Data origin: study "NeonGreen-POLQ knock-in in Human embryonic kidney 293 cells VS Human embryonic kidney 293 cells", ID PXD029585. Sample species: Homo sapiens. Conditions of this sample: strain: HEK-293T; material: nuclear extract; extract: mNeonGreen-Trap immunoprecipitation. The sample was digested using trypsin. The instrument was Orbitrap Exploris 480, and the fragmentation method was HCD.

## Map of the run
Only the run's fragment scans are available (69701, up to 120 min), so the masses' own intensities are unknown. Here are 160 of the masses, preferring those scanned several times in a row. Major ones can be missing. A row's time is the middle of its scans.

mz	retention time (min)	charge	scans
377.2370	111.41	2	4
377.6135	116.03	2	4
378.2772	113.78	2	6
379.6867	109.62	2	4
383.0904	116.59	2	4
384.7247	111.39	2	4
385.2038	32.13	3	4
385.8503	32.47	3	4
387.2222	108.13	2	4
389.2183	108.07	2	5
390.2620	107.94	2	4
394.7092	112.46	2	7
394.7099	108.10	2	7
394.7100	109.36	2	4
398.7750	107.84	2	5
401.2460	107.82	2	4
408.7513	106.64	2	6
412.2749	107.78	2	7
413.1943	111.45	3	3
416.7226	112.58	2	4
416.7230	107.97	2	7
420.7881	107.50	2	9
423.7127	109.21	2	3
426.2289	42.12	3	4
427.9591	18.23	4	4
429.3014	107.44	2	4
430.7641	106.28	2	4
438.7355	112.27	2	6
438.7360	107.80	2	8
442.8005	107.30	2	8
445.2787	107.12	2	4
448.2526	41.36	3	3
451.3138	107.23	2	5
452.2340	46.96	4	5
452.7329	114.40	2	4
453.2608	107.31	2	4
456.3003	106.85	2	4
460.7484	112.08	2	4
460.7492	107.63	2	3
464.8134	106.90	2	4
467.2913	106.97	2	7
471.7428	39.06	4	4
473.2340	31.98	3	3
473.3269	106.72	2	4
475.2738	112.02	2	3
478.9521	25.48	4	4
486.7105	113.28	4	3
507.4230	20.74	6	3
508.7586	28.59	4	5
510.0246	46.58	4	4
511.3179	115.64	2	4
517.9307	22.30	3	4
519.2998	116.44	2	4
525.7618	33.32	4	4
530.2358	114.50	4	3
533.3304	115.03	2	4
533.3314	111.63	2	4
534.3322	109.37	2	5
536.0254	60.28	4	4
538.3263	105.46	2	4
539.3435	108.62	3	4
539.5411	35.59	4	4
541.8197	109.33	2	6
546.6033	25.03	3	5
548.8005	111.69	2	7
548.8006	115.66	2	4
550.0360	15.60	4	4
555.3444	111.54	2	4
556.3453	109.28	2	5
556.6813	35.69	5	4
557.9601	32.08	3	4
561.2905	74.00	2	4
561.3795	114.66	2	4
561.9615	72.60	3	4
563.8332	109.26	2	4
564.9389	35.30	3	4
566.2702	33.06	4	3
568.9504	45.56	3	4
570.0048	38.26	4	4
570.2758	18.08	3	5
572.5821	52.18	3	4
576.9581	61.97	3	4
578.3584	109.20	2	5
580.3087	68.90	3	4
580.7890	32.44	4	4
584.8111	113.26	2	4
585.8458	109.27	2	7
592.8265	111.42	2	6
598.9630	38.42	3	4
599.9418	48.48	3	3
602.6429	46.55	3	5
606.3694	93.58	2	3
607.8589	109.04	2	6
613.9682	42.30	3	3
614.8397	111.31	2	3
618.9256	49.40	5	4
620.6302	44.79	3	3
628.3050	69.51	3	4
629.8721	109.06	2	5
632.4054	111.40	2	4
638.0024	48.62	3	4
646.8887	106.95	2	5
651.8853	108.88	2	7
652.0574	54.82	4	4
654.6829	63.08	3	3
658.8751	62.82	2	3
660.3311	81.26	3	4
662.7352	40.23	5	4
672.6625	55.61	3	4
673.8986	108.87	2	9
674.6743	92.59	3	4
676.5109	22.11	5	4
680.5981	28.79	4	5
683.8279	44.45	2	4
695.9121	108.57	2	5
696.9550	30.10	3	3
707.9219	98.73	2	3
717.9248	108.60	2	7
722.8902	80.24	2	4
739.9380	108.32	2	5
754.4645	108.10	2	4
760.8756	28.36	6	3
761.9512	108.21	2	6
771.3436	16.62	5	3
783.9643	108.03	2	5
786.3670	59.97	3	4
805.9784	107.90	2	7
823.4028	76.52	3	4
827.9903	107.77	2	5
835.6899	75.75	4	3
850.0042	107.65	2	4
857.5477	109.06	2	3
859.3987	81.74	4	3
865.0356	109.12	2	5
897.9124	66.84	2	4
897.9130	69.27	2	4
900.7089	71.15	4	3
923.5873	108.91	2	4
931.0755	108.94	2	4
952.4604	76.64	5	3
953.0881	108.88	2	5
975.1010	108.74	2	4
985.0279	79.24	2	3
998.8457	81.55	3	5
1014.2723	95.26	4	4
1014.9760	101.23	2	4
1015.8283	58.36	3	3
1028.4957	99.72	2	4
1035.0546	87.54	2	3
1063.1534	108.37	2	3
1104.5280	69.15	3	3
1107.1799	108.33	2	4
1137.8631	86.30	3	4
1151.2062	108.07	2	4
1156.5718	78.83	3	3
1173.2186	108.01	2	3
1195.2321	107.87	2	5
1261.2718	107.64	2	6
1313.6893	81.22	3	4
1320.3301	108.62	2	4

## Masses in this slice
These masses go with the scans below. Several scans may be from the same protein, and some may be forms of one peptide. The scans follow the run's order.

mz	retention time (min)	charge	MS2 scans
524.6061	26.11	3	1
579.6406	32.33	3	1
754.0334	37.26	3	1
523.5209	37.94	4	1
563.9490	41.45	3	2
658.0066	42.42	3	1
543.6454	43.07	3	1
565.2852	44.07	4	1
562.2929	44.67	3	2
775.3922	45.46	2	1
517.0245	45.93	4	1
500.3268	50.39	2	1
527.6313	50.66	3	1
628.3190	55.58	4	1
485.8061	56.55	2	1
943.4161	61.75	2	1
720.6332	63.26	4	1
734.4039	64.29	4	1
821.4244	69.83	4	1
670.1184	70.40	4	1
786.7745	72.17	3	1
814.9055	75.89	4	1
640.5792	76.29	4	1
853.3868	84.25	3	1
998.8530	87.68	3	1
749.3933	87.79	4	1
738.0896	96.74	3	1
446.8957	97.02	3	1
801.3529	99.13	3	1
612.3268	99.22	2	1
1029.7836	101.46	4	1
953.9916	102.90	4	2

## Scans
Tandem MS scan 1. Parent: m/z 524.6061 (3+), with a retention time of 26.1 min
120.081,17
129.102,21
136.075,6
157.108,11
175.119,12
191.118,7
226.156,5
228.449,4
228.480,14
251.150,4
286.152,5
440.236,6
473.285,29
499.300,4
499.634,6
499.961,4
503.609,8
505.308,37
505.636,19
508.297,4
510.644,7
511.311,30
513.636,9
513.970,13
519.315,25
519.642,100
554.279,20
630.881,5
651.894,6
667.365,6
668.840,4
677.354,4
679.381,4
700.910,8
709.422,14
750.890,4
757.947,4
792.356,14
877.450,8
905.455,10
Ions assigned: 175.119 (y1), 440.236 (y3), 554.279 (y4), 667.365 (y5), 677.354 (y11²⁺), 750.890 (y12²⁺), 792.356 (b7), 905.455 (b8), 157.108 (y1-H2O), 286.152 (y2-NH3), 668.840 (y11-NH3²⁺), 191.118 (a2), 877.450 (a8), 120.081 (immonium F)
Candidate peptides:
- AFSRSENLINHQR 99%

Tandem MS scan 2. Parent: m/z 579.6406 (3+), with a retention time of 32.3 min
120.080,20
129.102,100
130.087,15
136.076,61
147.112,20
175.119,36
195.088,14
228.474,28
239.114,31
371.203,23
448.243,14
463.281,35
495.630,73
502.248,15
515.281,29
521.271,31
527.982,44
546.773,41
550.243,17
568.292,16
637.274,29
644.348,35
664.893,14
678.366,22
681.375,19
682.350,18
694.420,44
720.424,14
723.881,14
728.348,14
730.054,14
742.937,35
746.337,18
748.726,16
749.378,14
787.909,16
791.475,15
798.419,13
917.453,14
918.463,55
Ions assigned: 175.119 (y1), 568.292 (y4), 681.375 (y5), 521.271 (y8-NH3²⁺), 120.080 (immonium F), 136.076 (immonium Y)
Candidate peptides:
- KTFSQSTYLIQHQR 60%

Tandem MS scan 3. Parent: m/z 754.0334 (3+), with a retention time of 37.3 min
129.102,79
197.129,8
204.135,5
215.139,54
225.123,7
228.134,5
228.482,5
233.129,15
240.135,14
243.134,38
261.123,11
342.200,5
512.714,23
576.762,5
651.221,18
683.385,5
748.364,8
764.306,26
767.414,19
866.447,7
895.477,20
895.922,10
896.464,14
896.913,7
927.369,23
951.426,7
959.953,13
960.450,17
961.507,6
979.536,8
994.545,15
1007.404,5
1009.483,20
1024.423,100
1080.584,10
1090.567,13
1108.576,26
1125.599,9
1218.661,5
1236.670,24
Ions assigned: 1108.576 (y10), 1236.670 (y11), 1024.423 (b9), 512.714 (b9²⁺), 576.762 (b10²⁺), 683.385 (y6-NH3), 1090.567 (y10-H2O), 1218.661 (y11-H2O), 1007.404 (b9-NH3), 748.364 (prec-NH3³⁺)
Candidate peptides:
- KPYDCKECGKSFSSLGNLQR 60%

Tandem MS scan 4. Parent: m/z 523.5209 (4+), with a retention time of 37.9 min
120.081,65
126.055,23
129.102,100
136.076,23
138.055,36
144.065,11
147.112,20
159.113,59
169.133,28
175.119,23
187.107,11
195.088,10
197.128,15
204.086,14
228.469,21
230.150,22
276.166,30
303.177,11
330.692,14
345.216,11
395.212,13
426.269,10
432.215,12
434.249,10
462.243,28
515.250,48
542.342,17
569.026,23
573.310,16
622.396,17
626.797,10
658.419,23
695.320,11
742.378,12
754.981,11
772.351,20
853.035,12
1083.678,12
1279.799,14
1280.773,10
Ions assigned: 147.112 (y1), 195.088 (b2), 462.243 (b5), 626.797 (b12²⁺), 695.320 (b13²⁺), 129.102 (y1-H2O), 434.249 (a5), 120.081 (immonium F)
Candidate peptides:
- HGGPLFSEKSPDHIQLNSK 90%

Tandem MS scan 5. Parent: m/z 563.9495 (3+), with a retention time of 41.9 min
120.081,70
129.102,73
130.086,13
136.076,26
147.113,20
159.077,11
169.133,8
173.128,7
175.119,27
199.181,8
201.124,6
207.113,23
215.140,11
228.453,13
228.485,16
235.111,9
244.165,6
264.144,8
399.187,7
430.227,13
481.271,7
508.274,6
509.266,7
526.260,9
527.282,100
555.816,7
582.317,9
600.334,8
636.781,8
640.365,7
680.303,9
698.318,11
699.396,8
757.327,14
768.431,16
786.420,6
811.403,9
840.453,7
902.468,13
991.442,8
Ions assigned: 147.113 (y1), 430.227 (y4), 527.282 (y5), 264.144 (y5²⁺), 757.327 (y7), 991.442 (y9), 600.334 (b6), 699.396 (b7), 786.420 (b8), 129.102 (y1-H2O), 130.086 (y1-NH3), 201.124 (y2-NH3), 509.266 (y5-H2O), 481.271 (b5-H2O), 582.317 (b6-H2O), 768.431 (b8-H2O), 120.081 (immonium F)
Candidate peptides:
- LKGEATVSFDDPPS[Formyl]AK 40%

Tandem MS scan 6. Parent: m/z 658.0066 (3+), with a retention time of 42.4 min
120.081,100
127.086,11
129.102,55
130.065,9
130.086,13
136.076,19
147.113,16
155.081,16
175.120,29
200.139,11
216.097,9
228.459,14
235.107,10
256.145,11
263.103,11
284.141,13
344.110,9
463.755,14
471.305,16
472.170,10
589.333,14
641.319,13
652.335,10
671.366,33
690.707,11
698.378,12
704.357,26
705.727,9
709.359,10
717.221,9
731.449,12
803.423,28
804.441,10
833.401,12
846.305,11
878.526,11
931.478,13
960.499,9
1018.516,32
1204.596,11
Ions assigned: 175.120 (y1), 589.333 (y5), 704.357 (y6), 803.423 (y7), 931.478 (y8), 1018.516 (y9), 1204.596 (y10), 671.366 (b6), 652.335 (prec-NH3³⁺)
Candidate peptides:
- MRAPSKPWSQVDEATIR 99%

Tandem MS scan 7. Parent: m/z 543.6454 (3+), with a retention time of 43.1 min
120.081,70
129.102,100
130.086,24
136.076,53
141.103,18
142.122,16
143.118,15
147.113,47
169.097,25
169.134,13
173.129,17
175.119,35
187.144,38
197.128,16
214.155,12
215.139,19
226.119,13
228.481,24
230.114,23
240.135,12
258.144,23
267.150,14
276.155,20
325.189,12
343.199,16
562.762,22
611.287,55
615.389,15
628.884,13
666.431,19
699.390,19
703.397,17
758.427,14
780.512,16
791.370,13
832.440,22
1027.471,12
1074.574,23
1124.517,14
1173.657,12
Ions assigned: 147.113 (y1), 276.155 (y2), 703.397 (y6), 832.440 (y7), 1074.574 (y9), 1173.657 (y10), 758.427 (y13²⁺), 215.139 (b2), 343.199 (b3), 129.102 (y1-H2O), 130.086 (y1-NH3), 258.144 (y2-H2O), 699.390 (y12-NH3²⁺), 197.128 (b2-H2O), 325.189 (b3-H2O), 187.144 (a2)
Candidate peptides:
- LTQLVNKESNLIEK 99%

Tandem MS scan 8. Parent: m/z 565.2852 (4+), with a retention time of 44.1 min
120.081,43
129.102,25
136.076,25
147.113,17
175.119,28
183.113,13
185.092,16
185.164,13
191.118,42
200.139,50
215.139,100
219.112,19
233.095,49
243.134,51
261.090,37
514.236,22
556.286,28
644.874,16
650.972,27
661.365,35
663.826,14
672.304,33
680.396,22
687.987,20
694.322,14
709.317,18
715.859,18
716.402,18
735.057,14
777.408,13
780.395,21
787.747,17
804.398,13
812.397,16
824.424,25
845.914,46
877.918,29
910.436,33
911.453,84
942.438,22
Ions assigned: 147.113 (y1), 716.402 (y6), 514.236 (b6), 556.286 (b11²⁺), 663.826 (b13²⁺), 129.102 (y1-H2O)
Candidate peptides:
- ARGGGDIRDVNTNSENWAVVK 90%

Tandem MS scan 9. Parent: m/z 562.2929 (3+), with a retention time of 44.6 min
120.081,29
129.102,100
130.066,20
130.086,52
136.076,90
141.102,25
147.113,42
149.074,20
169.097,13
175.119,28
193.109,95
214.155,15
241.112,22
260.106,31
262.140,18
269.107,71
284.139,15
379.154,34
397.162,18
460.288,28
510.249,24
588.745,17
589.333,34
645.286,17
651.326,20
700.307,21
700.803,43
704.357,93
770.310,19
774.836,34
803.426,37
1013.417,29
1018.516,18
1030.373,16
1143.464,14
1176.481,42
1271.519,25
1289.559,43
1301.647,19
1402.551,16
Relative to scan 6, the neutral mass is about 287.14 Da lighter. Shared peaks include that scan's y1, y5, y6, y7 and y9.
Ions assigned: 175.119 (y1), 460.288 (y4), 589.333 (y5), 704.357 (y6), 803.426 (y7), 1018.516 (y9), 1301.647 (y11), 651.326 (y11²⁺), 169.097 (b2), 141.102 (a2)
Candidate peptides:
- APSKPWSQVDEATIR 99%

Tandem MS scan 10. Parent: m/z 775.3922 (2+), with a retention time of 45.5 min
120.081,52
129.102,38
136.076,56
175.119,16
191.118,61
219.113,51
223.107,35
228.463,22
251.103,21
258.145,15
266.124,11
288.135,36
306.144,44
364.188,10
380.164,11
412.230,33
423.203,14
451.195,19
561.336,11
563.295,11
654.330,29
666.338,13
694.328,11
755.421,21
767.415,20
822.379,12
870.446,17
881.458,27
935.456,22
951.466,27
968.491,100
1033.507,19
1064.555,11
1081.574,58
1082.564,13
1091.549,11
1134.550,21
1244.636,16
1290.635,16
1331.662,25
Ions assigned: 412.230 (y3), 654.330 (y5), 767.415 (y6), 881.458 (y7), 968.491 (y8), 1081.574 (y9), 1244.636 (y10), 1331.662 (y11), 666.338 (y11²⁺), 219.113 (b2), 306.144 (b3), 129.102 (y1-H2O), 258.145 (y2-NH3), 951.466 (y8-NH3), 1064.555 (y9-NH3), 288.135 (b3-H2O), 451.195 (b4-H2O), 191.118 (a2), 223.107 (int(SY-CO)), 251.103 (int(SY)), 266.124 (int(QH)), 364.188 (int(SYL)), 120.081 (immonium F), 136.076 (immonium Y)
Candidate peptides:
- AFSYLSNLNQHQK 99%

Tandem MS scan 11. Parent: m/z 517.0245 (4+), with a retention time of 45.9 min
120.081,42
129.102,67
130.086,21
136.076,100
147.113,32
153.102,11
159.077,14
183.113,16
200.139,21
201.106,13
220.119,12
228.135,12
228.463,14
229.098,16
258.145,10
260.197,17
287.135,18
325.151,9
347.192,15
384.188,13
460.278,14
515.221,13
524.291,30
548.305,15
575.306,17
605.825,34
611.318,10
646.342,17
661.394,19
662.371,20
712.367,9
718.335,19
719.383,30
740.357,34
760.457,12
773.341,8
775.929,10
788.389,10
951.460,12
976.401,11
Ions assigned: 147.113 (y1), 260.197 (y2), 524.291 (y9²⁺), 605.825 (y10²⁺), 662.371 (y11²⁺), 719.383 (y12²⁺), 775.929 (y13²⁺), 159.077 (b2), 287.135 (b3), 384.188 (b4), 129.102 (y1-H2O), 130.086 (y1-NH3), 200.139 (int(IN-CO)), 201.106 (int(PM-CO)), 228.135 (int(IN)), 229.098 (int(PM)), 136.076 (immonium Y)
Candidate peptides:
- TGQPMINLYTDRETGKLK 99%

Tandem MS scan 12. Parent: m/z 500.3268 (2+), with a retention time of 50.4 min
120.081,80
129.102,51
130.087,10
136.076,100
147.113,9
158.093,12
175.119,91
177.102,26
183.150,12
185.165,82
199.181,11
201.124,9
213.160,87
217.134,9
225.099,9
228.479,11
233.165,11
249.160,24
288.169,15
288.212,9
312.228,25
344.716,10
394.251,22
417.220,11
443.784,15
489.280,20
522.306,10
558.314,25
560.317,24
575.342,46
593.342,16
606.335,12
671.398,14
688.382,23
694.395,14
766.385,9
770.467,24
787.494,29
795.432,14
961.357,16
Ions assigned: 175.119 (y1), 575.342 (y4), 344.716 (y5²⁺), 787.494 (y6), 394.251 (y6²⁺), 443.784 (y7²⁺), 213.160 (b2), 312.228 (b3), 158.093 (y1-NH3), 558.314 (y4-NH3), 671.398 (y5-NH3), 770.467 (y6-NH3), 185.165 (a2), 120.081 (immonium F)
Candidate peptides:
- LVVLPFRR 99%

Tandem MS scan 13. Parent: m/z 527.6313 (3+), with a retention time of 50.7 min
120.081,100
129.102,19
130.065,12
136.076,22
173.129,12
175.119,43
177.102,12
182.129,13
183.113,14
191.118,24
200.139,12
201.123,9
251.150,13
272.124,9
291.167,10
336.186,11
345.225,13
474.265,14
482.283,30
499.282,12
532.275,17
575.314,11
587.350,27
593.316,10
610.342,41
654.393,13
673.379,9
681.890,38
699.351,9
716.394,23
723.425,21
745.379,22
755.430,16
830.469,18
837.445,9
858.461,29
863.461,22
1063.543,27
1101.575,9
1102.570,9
Ions assigned: 175.119 (y1), 482.283 (y4), 610.342 (y5), 723.425 (y6), 681.890 (y11²⁺), 755.430 (y12²⁺), 745.379 (b6), 858.461 (b7), 593.316 (y5-NH3), 673.379 (y11-NH3²⁺), 191.118 (a2), 830.469 (a7), 251.150 (int(HI)), 120.081 (immonium F)
Candidate peptides:
- AFSRPWLLQGHIR 99%
Apparently also in the isolation window: QVHLTHFELEGLR, 3+, precursor 526.95. Ions: 345.225 (y3), 474.265 (y4), 587.350 (y5), 716.394 (y6), 863.461 (y7), 1101.575 (y9)

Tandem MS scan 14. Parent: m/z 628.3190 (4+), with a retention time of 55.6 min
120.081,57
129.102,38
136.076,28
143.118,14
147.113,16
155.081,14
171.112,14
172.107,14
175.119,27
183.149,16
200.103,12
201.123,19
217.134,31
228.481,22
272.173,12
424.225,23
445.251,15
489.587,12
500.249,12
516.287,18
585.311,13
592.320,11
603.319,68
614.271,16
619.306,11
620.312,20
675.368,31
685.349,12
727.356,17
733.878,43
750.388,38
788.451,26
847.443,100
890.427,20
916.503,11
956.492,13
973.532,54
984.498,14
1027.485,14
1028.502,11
Ions assigned: 175.119 (y1), 445.251 (y5), 516.287 (y6), 603.319 (y7), 750.388 (y8), 847.443 (y9), 424.225 (y9²⁺), 984.498 (y10), 685.349 (y14²⁺), 733.878 (y15²⁺), 489.587 (y15³⁺), 200.103 (b2), 727.356 (b20³⁺), 585.311 (y7-H2O), 614.271 (b5-NH3), 890.427 (b7-NH3), 1027.485 (b8-NH3), 619.306 (b10-NH3²⁺), 172.107 (a2), 620.312 (int(PLGSQH)), 120.081 (immonium F), 136.076 (immonium Y)
Candidate peptides:
- QAFFHLYHPLGSQHPFSAGGVGR 99%
Apparently also in the isolation window: LGIGQLTAQEVK, 2+, precursor 628.86. Ions: 147.113 (y1), 171.112 (b2), 675.368 (y6), 788.451 (y7), 916.503 (y8), 973.532 (y9)

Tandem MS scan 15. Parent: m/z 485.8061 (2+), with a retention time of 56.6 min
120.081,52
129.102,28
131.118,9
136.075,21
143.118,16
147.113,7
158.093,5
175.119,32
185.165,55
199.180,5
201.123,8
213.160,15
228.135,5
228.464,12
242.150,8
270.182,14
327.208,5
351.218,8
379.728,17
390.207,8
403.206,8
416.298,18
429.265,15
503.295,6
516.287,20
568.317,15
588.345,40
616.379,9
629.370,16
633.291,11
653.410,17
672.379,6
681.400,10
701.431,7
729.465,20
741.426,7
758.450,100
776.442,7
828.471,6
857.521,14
Ions assigned: 175.119 (y1), 416.298 (y3), 588.345 (y5), 701.431 (y6), 351.218 (y6²⁺), 758.450 (y7), 379.728 (y7²⁺), 857.521 (y8), 429.265 (y8²⁺), 213.160 (b2), 270.182 (b3), 158.093 (y1-NH3), 741.426 (y7-NH3), 185.165 (a2), 228.135 (int(GIG))
Candidate peptides:
- LVGIGDKIR 99%

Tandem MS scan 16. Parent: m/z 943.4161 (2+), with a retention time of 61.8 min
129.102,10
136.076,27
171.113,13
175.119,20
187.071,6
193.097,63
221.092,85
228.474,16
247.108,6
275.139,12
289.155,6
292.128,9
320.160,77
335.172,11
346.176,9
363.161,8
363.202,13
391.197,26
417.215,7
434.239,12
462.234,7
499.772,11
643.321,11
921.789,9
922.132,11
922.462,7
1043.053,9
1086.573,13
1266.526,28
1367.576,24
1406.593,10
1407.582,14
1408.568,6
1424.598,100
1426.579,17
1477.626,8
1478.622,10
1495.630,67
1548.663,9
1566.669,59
Ions assigned: 175.119 (y1), 1266.526 (y11), 1367.576 (y12), 1424.598 (y13), 1495.630 (y14), 1566.669 (y15), 221.092 (b2), 320.160 (b3), 391.197 (b4), 462.234 (b5), 1406.593 (y13-H2O), 1477.626 (y14-H2O), 1548.663 (y15-H2O), 193.097 (a2), 363.202 (a4), 434.239 (a5), 171.113 (int(VA)), 187.071 (int(GE)), 136.076 (immonium Y), 1478.622 (y14-H2O isotope)
Candidate peptides:
- GYVAAGTCLM[Oxidation]QGEEVT[Dehydrated]CR 15%
- GYVAAGTCLM[Oxidation]QGE[Dehydrated]EVTCR 10%
- GYVAAGTCLM[Oxidation]QGEE[Dehydrated]VTCR 10%

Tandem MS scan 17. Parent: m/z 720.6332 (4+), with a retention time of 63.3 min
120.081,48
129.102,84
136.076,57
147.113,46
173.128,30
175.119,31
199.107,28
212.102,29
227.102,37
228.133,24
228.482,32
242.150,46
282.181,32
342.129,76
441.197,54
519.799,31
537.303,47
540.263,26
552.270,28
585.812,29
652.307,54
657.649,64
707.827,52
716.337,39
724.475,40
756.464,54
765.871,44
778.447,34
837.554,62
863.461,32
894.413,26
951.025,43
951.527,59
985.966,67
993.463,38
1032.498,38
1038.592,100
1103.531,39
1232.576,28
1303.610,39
Ions assigned: 147.113 (y1), 537.303 (y5), 129.102 (y1-H2O), 120.081 (immonium F), 136.076 (immonium Y)
Candidate peptides:
- YPGPLAQQAQRFRLDNLLNM[Oxidation]AYGVK 15%
- IENGLCICAAMPSKVVILRYNENLSK as its M+1 isotope 15%

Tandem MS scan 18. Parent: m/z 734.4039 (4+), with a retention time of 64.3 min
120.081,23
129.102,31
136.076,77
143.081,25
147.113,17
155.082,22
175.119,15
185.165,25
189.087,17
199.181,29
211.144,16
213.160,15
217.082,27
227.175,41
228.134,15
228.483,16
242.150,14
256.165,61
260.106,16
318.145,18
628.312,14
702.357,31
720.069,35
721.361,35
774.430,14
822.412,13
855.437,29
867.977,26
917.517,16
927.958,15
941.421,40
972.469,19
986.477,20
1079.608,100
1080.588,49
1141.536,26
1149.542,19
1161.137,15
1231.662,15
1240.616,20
Ions assigned: 147.113 (y1), 867.977 (y15²⁺), 917.517 (y16²⁺), 1079.608 (y19²⁺), 720.069 (y19³⁺), 1161.137 (y20²⁺), 774.430 (y20³⁺), 143.081 (b2), 256.165 (b3), 129.102 (y1-H2O), 242.150 (y4-H2O²⁺), 228.134 (int(VAG)), 260.106 (int(AGM)), 136.076 (immonium Y)
Candidate peptides:
- AALVAGMYPNLVHVDRENLVLTGPKEK 90%

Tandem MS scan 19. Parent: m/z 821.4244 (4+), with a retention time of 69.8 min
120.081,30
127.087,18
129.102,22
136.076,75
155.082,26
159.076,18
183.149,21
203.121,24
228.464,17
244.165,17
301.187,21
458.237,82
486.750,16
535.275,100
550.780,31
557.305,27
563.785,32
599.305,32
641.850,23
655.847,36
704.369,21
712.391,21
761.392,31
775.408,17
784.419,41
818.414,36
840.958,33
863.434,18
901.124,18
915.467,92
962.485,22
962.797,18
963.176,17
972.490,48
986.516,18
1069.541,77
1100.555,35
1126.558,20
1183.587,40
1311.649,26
Ions assigned: 244.165 (y2), 301.187 (y3), 557.305 (y6), 704.369 (y7), 761.392 (y8), 818.414 (y9), 915.467 (y10), 458.237 (y10²⁺), 972.490 (y11), 486.750 (y11²⁺), 1069.541 (y12), 535.275 (y12²⁺), 1126.558 (y13), 563.785 (y13²⁺), 1183.587 (y14), 1311.649 (y16), 986.516 (b8), 1100.555 (b9), 550.780 (b9²⁺), 599.305 (b10²⁺), 655.847 (b11²⁺), 712.391 (b12²⁺), 840.958 (b15²⁺), 129.102 (y1-H2O), 775.408 (b14-H2O²⁺), 127.087 (int(GP-CO)), 155.082 (int(GP)), 120.081 (immonium F), 136.076 (immonium Y)
Candidate peptides:
- RKELEQVCNPIISGLYQGAGGPGPGGFGAQGPK 99%

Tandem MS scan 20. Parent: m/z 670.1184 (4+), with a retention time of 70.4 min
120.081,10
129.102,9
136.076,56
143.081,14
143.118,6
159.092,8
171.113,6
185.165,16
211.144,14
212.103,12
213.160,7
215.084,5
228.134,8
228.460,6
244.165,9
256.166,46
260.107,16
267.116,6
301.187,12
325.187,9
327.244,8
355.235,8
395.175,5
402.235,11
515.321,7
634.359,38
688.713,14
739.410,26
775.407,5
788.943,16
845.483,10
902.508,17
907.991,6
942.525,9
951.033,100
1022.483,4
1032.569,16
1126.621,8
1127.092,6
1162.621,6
Compared with scan 18, this peptide measures about 257.14 Da lighter. The peaks in common include that scan's b2 and b3. Moved by the same mass, divided by the ion's charge: that scan's y15²⁺ to 739.410 (y13²⁺ here), y16²⁺ to 788.943 (y14²⁺ here), y19²⁺ to 951.033 (y17²⁺ here), y19³⁺ to 634.359 (y17³⁺ here), y20²⁺ to 1032.569 (y18²⁺ here).
Ions assigned: 244.165 (y2), 301.187 (y3), 402.235 (y4), 515.321 (y5), 739.410 (y13²⁺), 788.943 (y14²⁺), 845.483 (y15²⁺), 902.508 (y16²⁺), 951.033 (y17²⁺), 634.359 (y17³⁺), 1032.569 (y18²⁺), 688.713 (y18³⁺), 143.081 (b2), 256.166 (b3), 355.235 (b4), 129.102 (y1-H2O), 942.525 (y17-NH3²⁺), 143.118 (int(VA-CO)), 171.113 (int(VA)), 185.165 (int(LV-CO)), 212.103 (int(PN)), 213.160 (int(LV)), 228.134 (int(NL)), 260.107 (int(AGM)), 325.187 (int(PNL)), 136.076 (immonium Y)
Candidate peptides:
- AALVAGMYPNLVHVDRENLVLTGPK 99%

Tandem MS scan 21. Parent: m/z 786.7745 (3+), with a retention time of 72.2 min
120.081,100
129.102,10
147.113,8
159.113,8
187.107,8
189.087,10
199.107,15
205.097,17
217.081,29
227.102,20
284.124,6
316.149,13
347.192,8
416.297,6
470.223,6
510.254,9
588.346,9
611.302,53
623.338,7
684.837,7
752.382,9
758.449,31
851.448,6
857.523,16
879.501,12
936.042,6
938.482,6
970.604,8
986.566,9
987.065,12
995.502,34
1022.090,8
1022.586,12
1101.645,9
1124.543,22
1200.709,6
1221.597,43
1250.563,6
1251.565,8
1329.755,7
Relative to scan 15, this peptide measures about 1387.70 Da heavier. Shared peaks include scan 15's y3, y5, y7 and y8.
Ions assigned: 416.297 (y3), 588.346 (y5), 758.449 (y7), 857.523 (y8), 970.604 (y9), 1101.645 (y10), 1200.709 (y11), 1329.755 (y12), 879.501 (y17²⁺), 936.042 (y18²⁺), 986.566 (y19²⁺), 1022.090 (y20²⁺), 217.081 (b2), 316.149 (b3), 470.223 (b5-H2O), 189.087 (a2), 987.065 (y19²⁺ isotope), 1022.586 (y20²⁺ isotope)
Candidate peptides:
- SEVATLTAAGKEVMLVGIGDKIR 99%
Apparently also in the isolation window: FGFPEGSVELYAEK, 2+, precursor 786.88. Ions: 147.113 (y1), 205.097 (b2), 347.192 (y3), 510.254 (y4), 623.338 (y5), 752.382 (y6), 851.448 (y7), 938.482 (y8), 995.502 (y9), 1124.543 (y10), 1221.597 (y11)

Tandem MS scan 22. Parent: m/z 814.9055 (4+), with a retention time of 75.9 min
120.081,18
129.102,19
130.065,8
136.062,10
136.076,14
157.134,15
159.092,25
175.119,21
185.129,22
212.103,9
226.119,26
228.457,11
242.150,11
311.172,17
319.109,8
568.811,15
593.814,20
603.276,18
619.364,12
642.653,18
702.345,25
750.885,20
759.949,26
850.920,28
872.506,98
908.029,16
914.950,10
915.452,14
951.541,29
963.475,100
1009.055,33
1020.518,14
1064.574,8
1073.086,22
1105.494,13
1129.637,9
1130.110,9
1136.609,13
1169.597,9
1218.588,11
Ions assigned: 175.119 (y1), 593.814 (y11²⁺), 750.885 (y13²⁺), 850.920 (y15²⁺), 914.950 (y16²⁺), 963.475 (y17²⁺), 642.653 (y17³⁺), 1169.597 (y20²⁺), 1105.494 (b9), 1218.588 (b10), 120.081 (immonium F), 159.092 (immonium W), 915.452 (y16²⁺ isotope)
Candidate peptides:
- EKFGDQDVWILPQAEWQPGETLRGTAER 90%

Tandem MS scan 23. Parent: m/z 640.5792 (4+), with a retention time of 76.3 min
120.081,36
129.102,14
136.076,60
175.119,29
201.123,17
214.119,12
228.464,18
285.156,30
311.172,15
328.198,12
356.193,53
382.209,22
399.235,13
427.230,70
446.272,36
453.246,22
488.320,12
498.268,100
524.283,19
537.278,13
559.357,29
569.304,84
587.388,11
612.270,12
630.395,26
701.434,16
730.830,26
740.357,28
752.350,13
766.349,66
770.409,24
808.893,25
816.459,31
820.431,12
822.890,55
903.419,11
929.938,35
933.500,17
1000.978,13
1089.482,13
Ions assigned: 175.119 (y1), 446.272 (y4), 559.357 (y5), 630.395 (y6), 701.434 (y7), 816.459 (y8), 612.270 (b5), 730.830 (b13²⁺), 766.349 (b14²⁺), 822.890 (b15²⁺), 929.938 (b17²⁺), 1000.978 (b19²⁺), 136.076 (immonium Y)
Candidate peptides:
- NRPEDYQGGRTGEAIVDAALSALR 90%

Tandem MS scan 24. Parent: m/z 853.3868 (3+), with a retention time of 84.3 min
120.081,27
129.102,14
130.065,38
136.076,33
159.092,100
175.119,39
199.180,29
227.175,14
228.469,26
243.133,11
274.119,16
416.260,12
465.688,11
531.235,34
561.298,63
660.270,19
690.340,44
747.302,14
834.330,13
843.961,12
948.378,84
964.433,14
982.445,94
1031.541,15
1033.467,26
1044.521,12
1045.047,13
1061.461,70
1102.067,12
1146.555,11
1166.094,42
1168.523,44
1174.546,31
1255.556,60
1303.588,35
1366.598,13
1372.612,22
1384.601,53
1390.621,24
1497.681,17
Ions assigned: 175.119 (y1), 561.298 (y5), 690.340 (y6), 982.445 (y8), 1168.523 (y9), 1255.556 (y10), 1384.601 (y11), 1497.681 (y12), 660.270 (b5), 747.302 (b6), 834.330 (b7), 948.378 (b8), 1061.461 (b9), 531.235 (b9²⁺), 1174.546 (b10), 1303.588 (b11), 1390.621 (b12), 964.433 (y8-H2O), 1366.598 (y11-H2O), 465.688 (b8-H2O²⁺), 1372.612 (b12-H2O), 1033.467 (a9), 1146.555 (a10), 199.180 (int(LL-CO)), 227.175 (int(LL)), 243.133 (int(LE)), 274.119 (int(SW)), 136.076 (immonium Y), 159.092 (immonium W)
Candidate peptides:
- RDDSWSSNLLESWEYEGSLER 99%

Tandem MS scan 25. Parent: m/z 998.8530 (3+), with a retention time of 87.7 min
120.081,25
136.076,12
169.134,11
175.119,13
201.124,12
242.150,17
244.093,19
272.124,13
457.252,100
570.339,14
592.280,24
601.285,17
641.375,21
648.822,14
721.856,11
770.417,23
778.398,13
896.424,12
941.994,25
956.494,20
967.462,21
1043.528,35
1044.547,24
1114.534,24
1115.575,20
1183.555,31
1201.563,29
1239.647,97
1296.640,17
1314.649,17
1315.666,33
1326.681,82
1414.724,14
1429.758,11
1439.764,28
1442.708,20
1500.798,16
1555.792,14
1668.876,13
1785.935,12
Ions assigned: 175.119 (y1), 457.252 (y4), 570.339 (y5), 641.375 (y6), 770.417 (y7), 956.494 (y8), 1043.528 (y9), 1239.647 (y11), 1326.681 (y12), 1439.764 (y13), 896.424 (b7), 967.462 (b8), 1114.534 (b9), 1201.563 (b10), 601.285 (b10²⁺), 1314.649 (b11), 1442.708 (b12), 721.856 (b12²⁺), 1555.792 (b13), 778.398 (b13²⁺), 1668.876 (b14), 1183.555 (b10-H2O), 592.280 (b10-H2O²⁺), 1296.640 (b11-H2O), 648.822 (b11-H2O²⁺), 201.124 (int(SI)), 242.150 (int(IQ)), 120.081 (immonium F), 136.076 (immonium Y)
Candidate peptides:
- YIHPQQEAFSIQLISPVSWEAIPNAR 99%

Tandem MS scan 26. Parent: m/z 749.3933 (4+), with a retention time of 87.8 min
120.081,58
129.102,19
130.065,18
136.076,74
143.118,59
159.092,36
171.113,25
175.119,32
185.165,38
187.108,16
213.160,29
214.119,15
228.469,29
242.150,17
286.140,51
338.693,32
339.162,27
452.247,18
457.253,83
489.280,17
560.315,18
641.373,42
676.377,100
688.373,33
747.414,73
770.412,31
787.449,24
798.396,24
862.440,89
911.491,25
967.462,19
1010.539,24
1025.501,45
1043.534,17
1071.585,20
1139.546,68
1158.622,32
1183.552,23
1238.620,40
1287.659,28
Same neutral mass as scan 25, at another charge and at about the same time. The peaks in common include scan 25's b8, y1, y4, y6, y7 and y9.
Ions assigned: 175.119 (y1), 457.253 (y4), 641.373 (y6), 770.412 (y7), 1043.534 (y9), 967.462 (b8), 1183.552 (b10-H2O), 120.081 (immonium F), 136.076 (immonium Y), 159.092 (immonium W)
Candidate peptides:
- YIHPQQEAFSIQLISPVSWEAIPNAR 60%
Apparently also in the isolation window: GIDVQGVELVVNYDAPQYLR, 3+, precursor 750.06. Ions: 171.113 (b2), 286.140 (b3), 676.377 (y5), 747.414 (y6), 798.396 (b8), 862.440 (y7), 1025.501 (y8), 1139.546 (y9), 1238.620 (y10)

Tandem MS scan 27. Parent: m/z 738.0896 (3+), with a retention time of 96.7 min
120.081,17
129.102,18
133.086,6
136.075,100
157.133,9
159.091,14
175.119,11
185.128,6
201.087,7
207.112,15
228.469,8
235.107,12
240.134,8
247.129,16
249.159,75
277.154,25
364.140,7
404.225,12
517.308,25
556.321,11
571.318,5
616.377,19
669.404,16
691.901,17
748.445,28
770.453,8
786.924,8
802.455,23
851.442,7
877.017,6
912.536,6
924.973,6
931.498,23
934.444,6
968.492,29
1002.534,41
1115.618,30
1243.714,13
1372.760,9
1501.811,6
Ions assigned: 247.129 (y2), 556.321 (b5), 669.404 (b6), 770.453 (b7), 691.901 (b12²⁺), 748.445 (b13²⁺), 877.017 (b16²⁺), 912.536 (b17²⁺)
Candidate peptides:
- TRQAVITKELIEIISGAAALD 90%
Apparently also in the isolation window: YLSFEAEEKLAEWVLTQR, 3+, precursor 738.05. Ions: 175.119 (y1), 277.154 (b2), 404.225 (y3), 517.308 (y4), 616.377 (y5), 802.455 (y6), 931.498 (y7), 1002.534 (y8), 1115.618 (y9), 1243.714 (y10), 1372.760 (y11), 1501.811 (y12)

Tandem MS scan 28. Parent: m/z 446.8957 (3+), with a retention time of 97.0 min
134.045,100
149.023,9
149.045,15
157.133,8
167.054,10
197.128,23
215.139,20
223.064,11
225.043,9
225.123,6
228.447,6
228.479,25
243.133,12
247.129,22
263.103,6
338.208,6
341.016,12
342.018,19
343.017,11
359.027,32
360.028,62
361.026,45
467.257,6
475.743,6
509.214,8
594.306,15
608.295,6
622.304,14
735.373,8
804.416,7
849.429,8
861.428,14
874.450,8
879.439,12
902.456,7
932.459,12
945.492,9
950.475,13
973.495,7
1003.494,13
Ions assigned: 134.045 (y1), 247.129 (y2), 243.133 (b2), 509.214 (b4), 622.304 (b5), 879.439 (b8), 950.475 (b9), 225.123 (b2-H2O), 338.208 (b3-H2O), 861.428 (b8-H2O), 932.459 (b9-H2O), 1003.494 (b10-H2O), 215.139 (a2), 594.306 (a5)
Candidate peptides:
- ELIEIISGAAALD and an aluminium ion in place of three protons (+23.958 Da), position not fixed by the fragments 90%

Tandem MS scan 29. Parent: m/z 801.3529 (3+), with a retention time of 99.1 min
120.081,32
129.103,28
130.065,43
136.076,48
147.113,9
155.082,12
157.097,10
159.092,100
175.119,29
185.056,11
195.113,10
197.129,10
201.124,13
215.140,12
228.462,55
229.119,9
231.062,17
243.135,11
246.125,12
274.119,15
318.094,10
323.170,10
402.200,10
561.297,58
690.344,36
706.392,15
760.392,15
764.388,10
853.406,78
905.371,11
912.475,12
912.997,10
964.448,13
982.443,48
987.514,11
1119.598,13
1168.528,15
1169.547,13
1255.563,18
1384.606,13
Relative to scan 24, this peptide measures about 156.10 Da lighter. The peaks in common include scan 24's y1, y5, y6, y8, y9, y10 and y11. Moved by the same mass: scan 24's b9 to 905.371 (b8 here).
Ions assigned: 175.119 (y1), 561.297 (y5), 690.344 (y6), 853.406 (y7), 982.443 (y8), 1168.528 (y9), 1255.563 (y10), 1384.606 (y11), 231.062 (b2), 318.094 (b3), 905.371 (b8), 201.124 (int(SL)), 215.140 (int(LE-CO)), 243.135 (int(LE)), 246.125 (int(SW-CO)), 274.119 (int(SW)), 402.200 (int(SSNL)), 136.076 (immonium Y), 159.092 (immonium W)
Candidate peptides:
- DDSWSSNLLESWEYEGSLER 99%

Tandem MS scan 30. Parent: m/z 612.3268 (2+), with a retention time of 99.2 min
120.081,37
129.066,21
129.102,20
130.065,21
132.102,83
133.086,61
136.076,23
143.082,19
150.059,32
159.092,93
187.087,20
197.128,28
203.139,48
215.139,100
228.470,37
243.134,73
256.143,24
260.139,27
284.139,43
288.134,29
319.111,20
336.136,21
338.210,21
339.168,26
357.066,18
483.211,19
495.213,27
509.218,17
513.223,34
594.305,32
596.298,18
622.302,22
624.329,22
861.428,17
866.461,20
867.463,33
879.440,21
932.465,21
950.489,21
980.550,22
Compared with scan 28, the neutral mass is about 115.03 Da lighter. The peaks in common include that scan's b2, b4, b5 and b8. Moved by the same mass: scan 28's y2 to 132.102 (y1 here).
Ions assigned: 132.102 (y1), 203.139 (y2), 243.134 (b2), 509.218 (b4), 622.302 (b5), 879.440 (b8), 338.210 (b3-H2O), 861.428 (b8-H2O), 932.465 (b9-H2O), 215.139 (a2), 594.305 (a5)
Candidate peptides:
- ELIEIISGAAAL + an aluminium ion in place of three protons (+23.958 Da) (site open) 90%

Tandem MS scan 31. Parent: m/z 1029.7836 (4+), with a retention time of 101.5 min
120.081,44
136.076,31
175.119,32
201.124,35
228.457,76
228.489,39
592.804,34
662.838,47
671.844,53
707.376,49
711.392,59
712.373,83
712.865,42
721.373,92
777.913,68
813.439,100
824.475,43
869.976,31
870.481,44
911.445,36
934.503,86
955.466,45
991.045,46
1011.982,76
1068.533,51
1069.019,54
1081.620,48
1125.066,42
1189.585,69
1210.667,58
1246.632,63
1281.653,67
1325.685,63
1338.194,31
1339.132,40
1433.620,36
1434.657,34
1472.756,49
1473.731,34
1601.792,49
Ions assigned: 175.119 (y1), 711.392 (y5), 824.475 (y6), 1081.620 (y9), 1210.667 (y10), 1325.685 (y11), 1472.756 (y12), 1601.792 (y13), 911.445 (y15²⁺), 1011.982 (y17²⁺), 1068.533 (y18²⁺), 1125.066 (y19²⁺), 1189.585 (y20²⁺), 1281.653 (y22²⁺), 1338.194 (y23²⁺), 592.804 (b11²⁺), 671.844 (b13²⁺), 721.373 (b14²⁺), 777.913 (b15²⁺), 813.439 (b16²⁺), 869.976 (b17²⁺), 934.503 (b18²⁺), 991.045 (b19²⁺), 662.838 (b13-H2O²⁺), 712.373 (b14-H2O²⁺), 712.865 (b14-NH3²⁺), 201.124 (a2), 120.081 (immonium F), 136.076 (immonium Y), 870.481 (b17²⁺ isotope)
Candidate peptides:
- EVGRKPPTFGDASVIALELLNSGYEFDEGSIIFNKFR 99%

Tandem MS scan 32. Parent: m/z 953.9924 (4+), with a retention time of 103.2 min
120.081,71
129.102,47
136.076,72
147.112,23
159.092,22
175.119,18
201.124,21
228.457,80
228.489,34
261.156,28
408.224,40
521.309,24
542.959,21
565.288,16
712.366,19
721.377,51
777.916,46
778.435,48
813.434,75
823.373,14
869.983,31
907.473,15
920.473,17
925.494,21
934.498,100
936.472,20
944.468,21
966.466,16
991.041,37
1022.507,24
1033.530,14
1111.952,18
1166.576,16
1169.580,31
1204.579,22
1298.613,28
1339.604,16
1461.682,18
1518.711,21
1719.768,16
Compared with scan 31, the neutral mass is about 303.16 Da lighter. Recurring here: that scan's b14²⁺, b15²⁺, b16²⁺, b17²⁺, b18²⁺ and b19²⁺. Moved by the same mass: that scan's y5 to 408.224 (y3 here), y6 to 521.309 (y4 here), y11 to 1022.507 (y9 here), y12 to 1169.580 (y10 here), y13 to 1298.613 (y11 here).
Ions assigned: 147.112 (y1), 261.156 (y2), 408.224 (y3), 521.309 (y4), 778.435 (y7), 907.473 (y8), 1022.507 (y9), 1169.580 (y10), 1298.613 (y11), 1461.682 (y12), 1518.711 (y13), 1719.768 (y15), 721.377 (b14²⁺), 777.916 (b15²⁺), 813.434 (b16²⁺), 869.983 (b17²⁺), 934.498 (b18²⁺), 991.041 (b19²⁺), 129.102 (y1-H2O), 1166.576 (b11-H2O), 712.366 (b14-H2O²⁺), 925.494 (b18-H2O²⁺), 201.124 (a2), 120.081 (immonium F), 136.076 (immonium Y)
Candidate peptides:
- EVGRKPPTFGDASVIALELLNSGYEFDEGSIIFNK 99%

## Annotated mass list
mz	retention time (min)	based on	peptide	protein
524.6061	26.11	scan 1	AFSRSENLINHQR	ZNF184
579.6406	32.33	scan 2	KTFSQSTYLIQHQR (uncertain)	ZNF184, if the peptide is right
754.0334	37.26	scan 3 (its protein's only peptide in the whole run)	KPYDCKECGKSFSSLGNLQR (uncertain)	ZNF443, if the peptide is right (rests on one peptide)
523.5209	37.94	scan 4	HGGPLFSEKSPDHIQLNSK	RAB43
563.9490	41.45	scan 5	LKGEATVSFDDPPS[Formyl]AK (only a guess)	FUS, if the peptide is right
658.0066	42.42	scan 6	MRAPSKPWSQVDEATIR	YTHDC2
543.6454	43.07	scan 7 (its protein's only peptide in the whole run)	LTQLVNKESNLIEK	MTX3 (rests on one peptide)
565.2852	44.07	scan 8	ARGGGDIRDVNTNSENWAVVK	YTHDC2
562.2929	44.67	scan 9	APSKPWSQVDEATIR	YTHDC2
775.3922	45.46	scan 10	AFSYLSNLNQHQK	ZNF184
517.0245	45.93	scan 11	TGQPMINLYTDRETGKLK	FUS
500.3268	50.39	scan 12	LVVLPFRR	CPSF1
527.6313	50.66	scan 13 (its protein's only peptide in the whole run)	AFSRPWLLQGHIR	SNAI2 (rests on one peptide)
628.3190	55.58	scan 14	QAFFHLYHPLGSQHPFSAGGVGR	SALL2
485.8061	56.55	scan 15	LVGIGDKIR	ATP5F1C
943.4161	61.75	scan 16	GYVAAGTCLM[Oxidation]QGEEVT[Dehydrated]CR (only a guess)	CPSF1, if the peptide is right
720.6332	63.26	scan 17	YPGPLAQQAQRFRLDNLLNM[Oxidation]AYGVK (only a guess)	-
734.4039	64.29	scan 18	AALVAGMYPNLVHVDRENLVLTGPKEK	YTHDC2
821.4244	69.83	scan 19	RKELEQVCNPIISGLYQGAGGPGPGGFGAQGPK	HSPA1A
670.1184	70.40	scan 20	AALVAGMYPNLVHVDRENLVLTGPK	YTHDC2
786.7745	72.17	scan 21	SEVATLTAAGKEVMLVGIGDKIR	ATP5F1C
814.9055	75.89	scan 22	EKFGDQDVWILPQAEWQPGETLRGTAER	MRPL46
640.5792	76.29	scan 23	NRPEDYQGGRTGEAIVDAALSALR	PDIA6
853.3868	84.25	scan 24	RDDSWSSNLLESWEYEGSLER	ZNF184
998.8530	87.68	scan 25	YIHPQQEAFSIQLISPVSWEAIPNAR	CPSF1
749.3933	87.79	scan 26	YIHPQQEAFSIQLISPVSWEAIPNAR (uncertain)	CPSF1, if the peptide is right
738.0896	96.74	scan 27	TRQAVITKELIEIISGAAALD	ATP5F1C
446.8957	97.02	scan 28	ELIEIISGAAALD with an aluminium ion in place of three protons (+23.958 Da) (unlocalised)	ATP5F1C
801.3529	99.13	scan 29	DDSWSSNLLESWEYEGSLER	ZNF184
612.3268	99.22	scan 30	ELIEIISGAAAL with an aluminium ion in place of three protons (+23.958 Da) (unlocalised)	ATP5F1C
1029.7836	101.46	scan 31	EVGRKPPTFGDASVIALELLNSGYEFDEGSIIFNKFR	ATP5F1C
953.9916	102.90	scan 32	EVGRKPPTFGDASVIALELLNSGYEFDEGSIIFNK	ATP5F1C

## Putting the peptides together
- Scans 1, 10, 24 and 29: 4 peptides of Zinc finger protein 184 (ZNF184, Q99676). These scans cover residues 132-152, 258-270 and 510-522 of its 751 residues. Scan 2 may belong here too.
- Scans 6, 8, 9, 18 and 20: 5 peptides of 3'-5' RNA helicase YTHDC2 (YTHDC2, Q9H6S0). These scans cover residues 952-999 and 1138-1154 of its 1430 residues.
- Scans 12 and 25: 2 peptides of Cleavage and polyadenylation specificity factor subunit 1 (CPSF1, Q10570). These scans cover residues 159-166 and 1066-1091 of its 1443 residues. Scans 16 and 26 may belong here too.
- Scans 15, 21, 27, 28, 30, 31 and 32: 7 peptides of ATP synthase F(1) complex subunit gamma, mitochondrial (ATP5F1C, P36542). These scans cover residues 116-138, 155-191 and 278-298 of its 298 residues.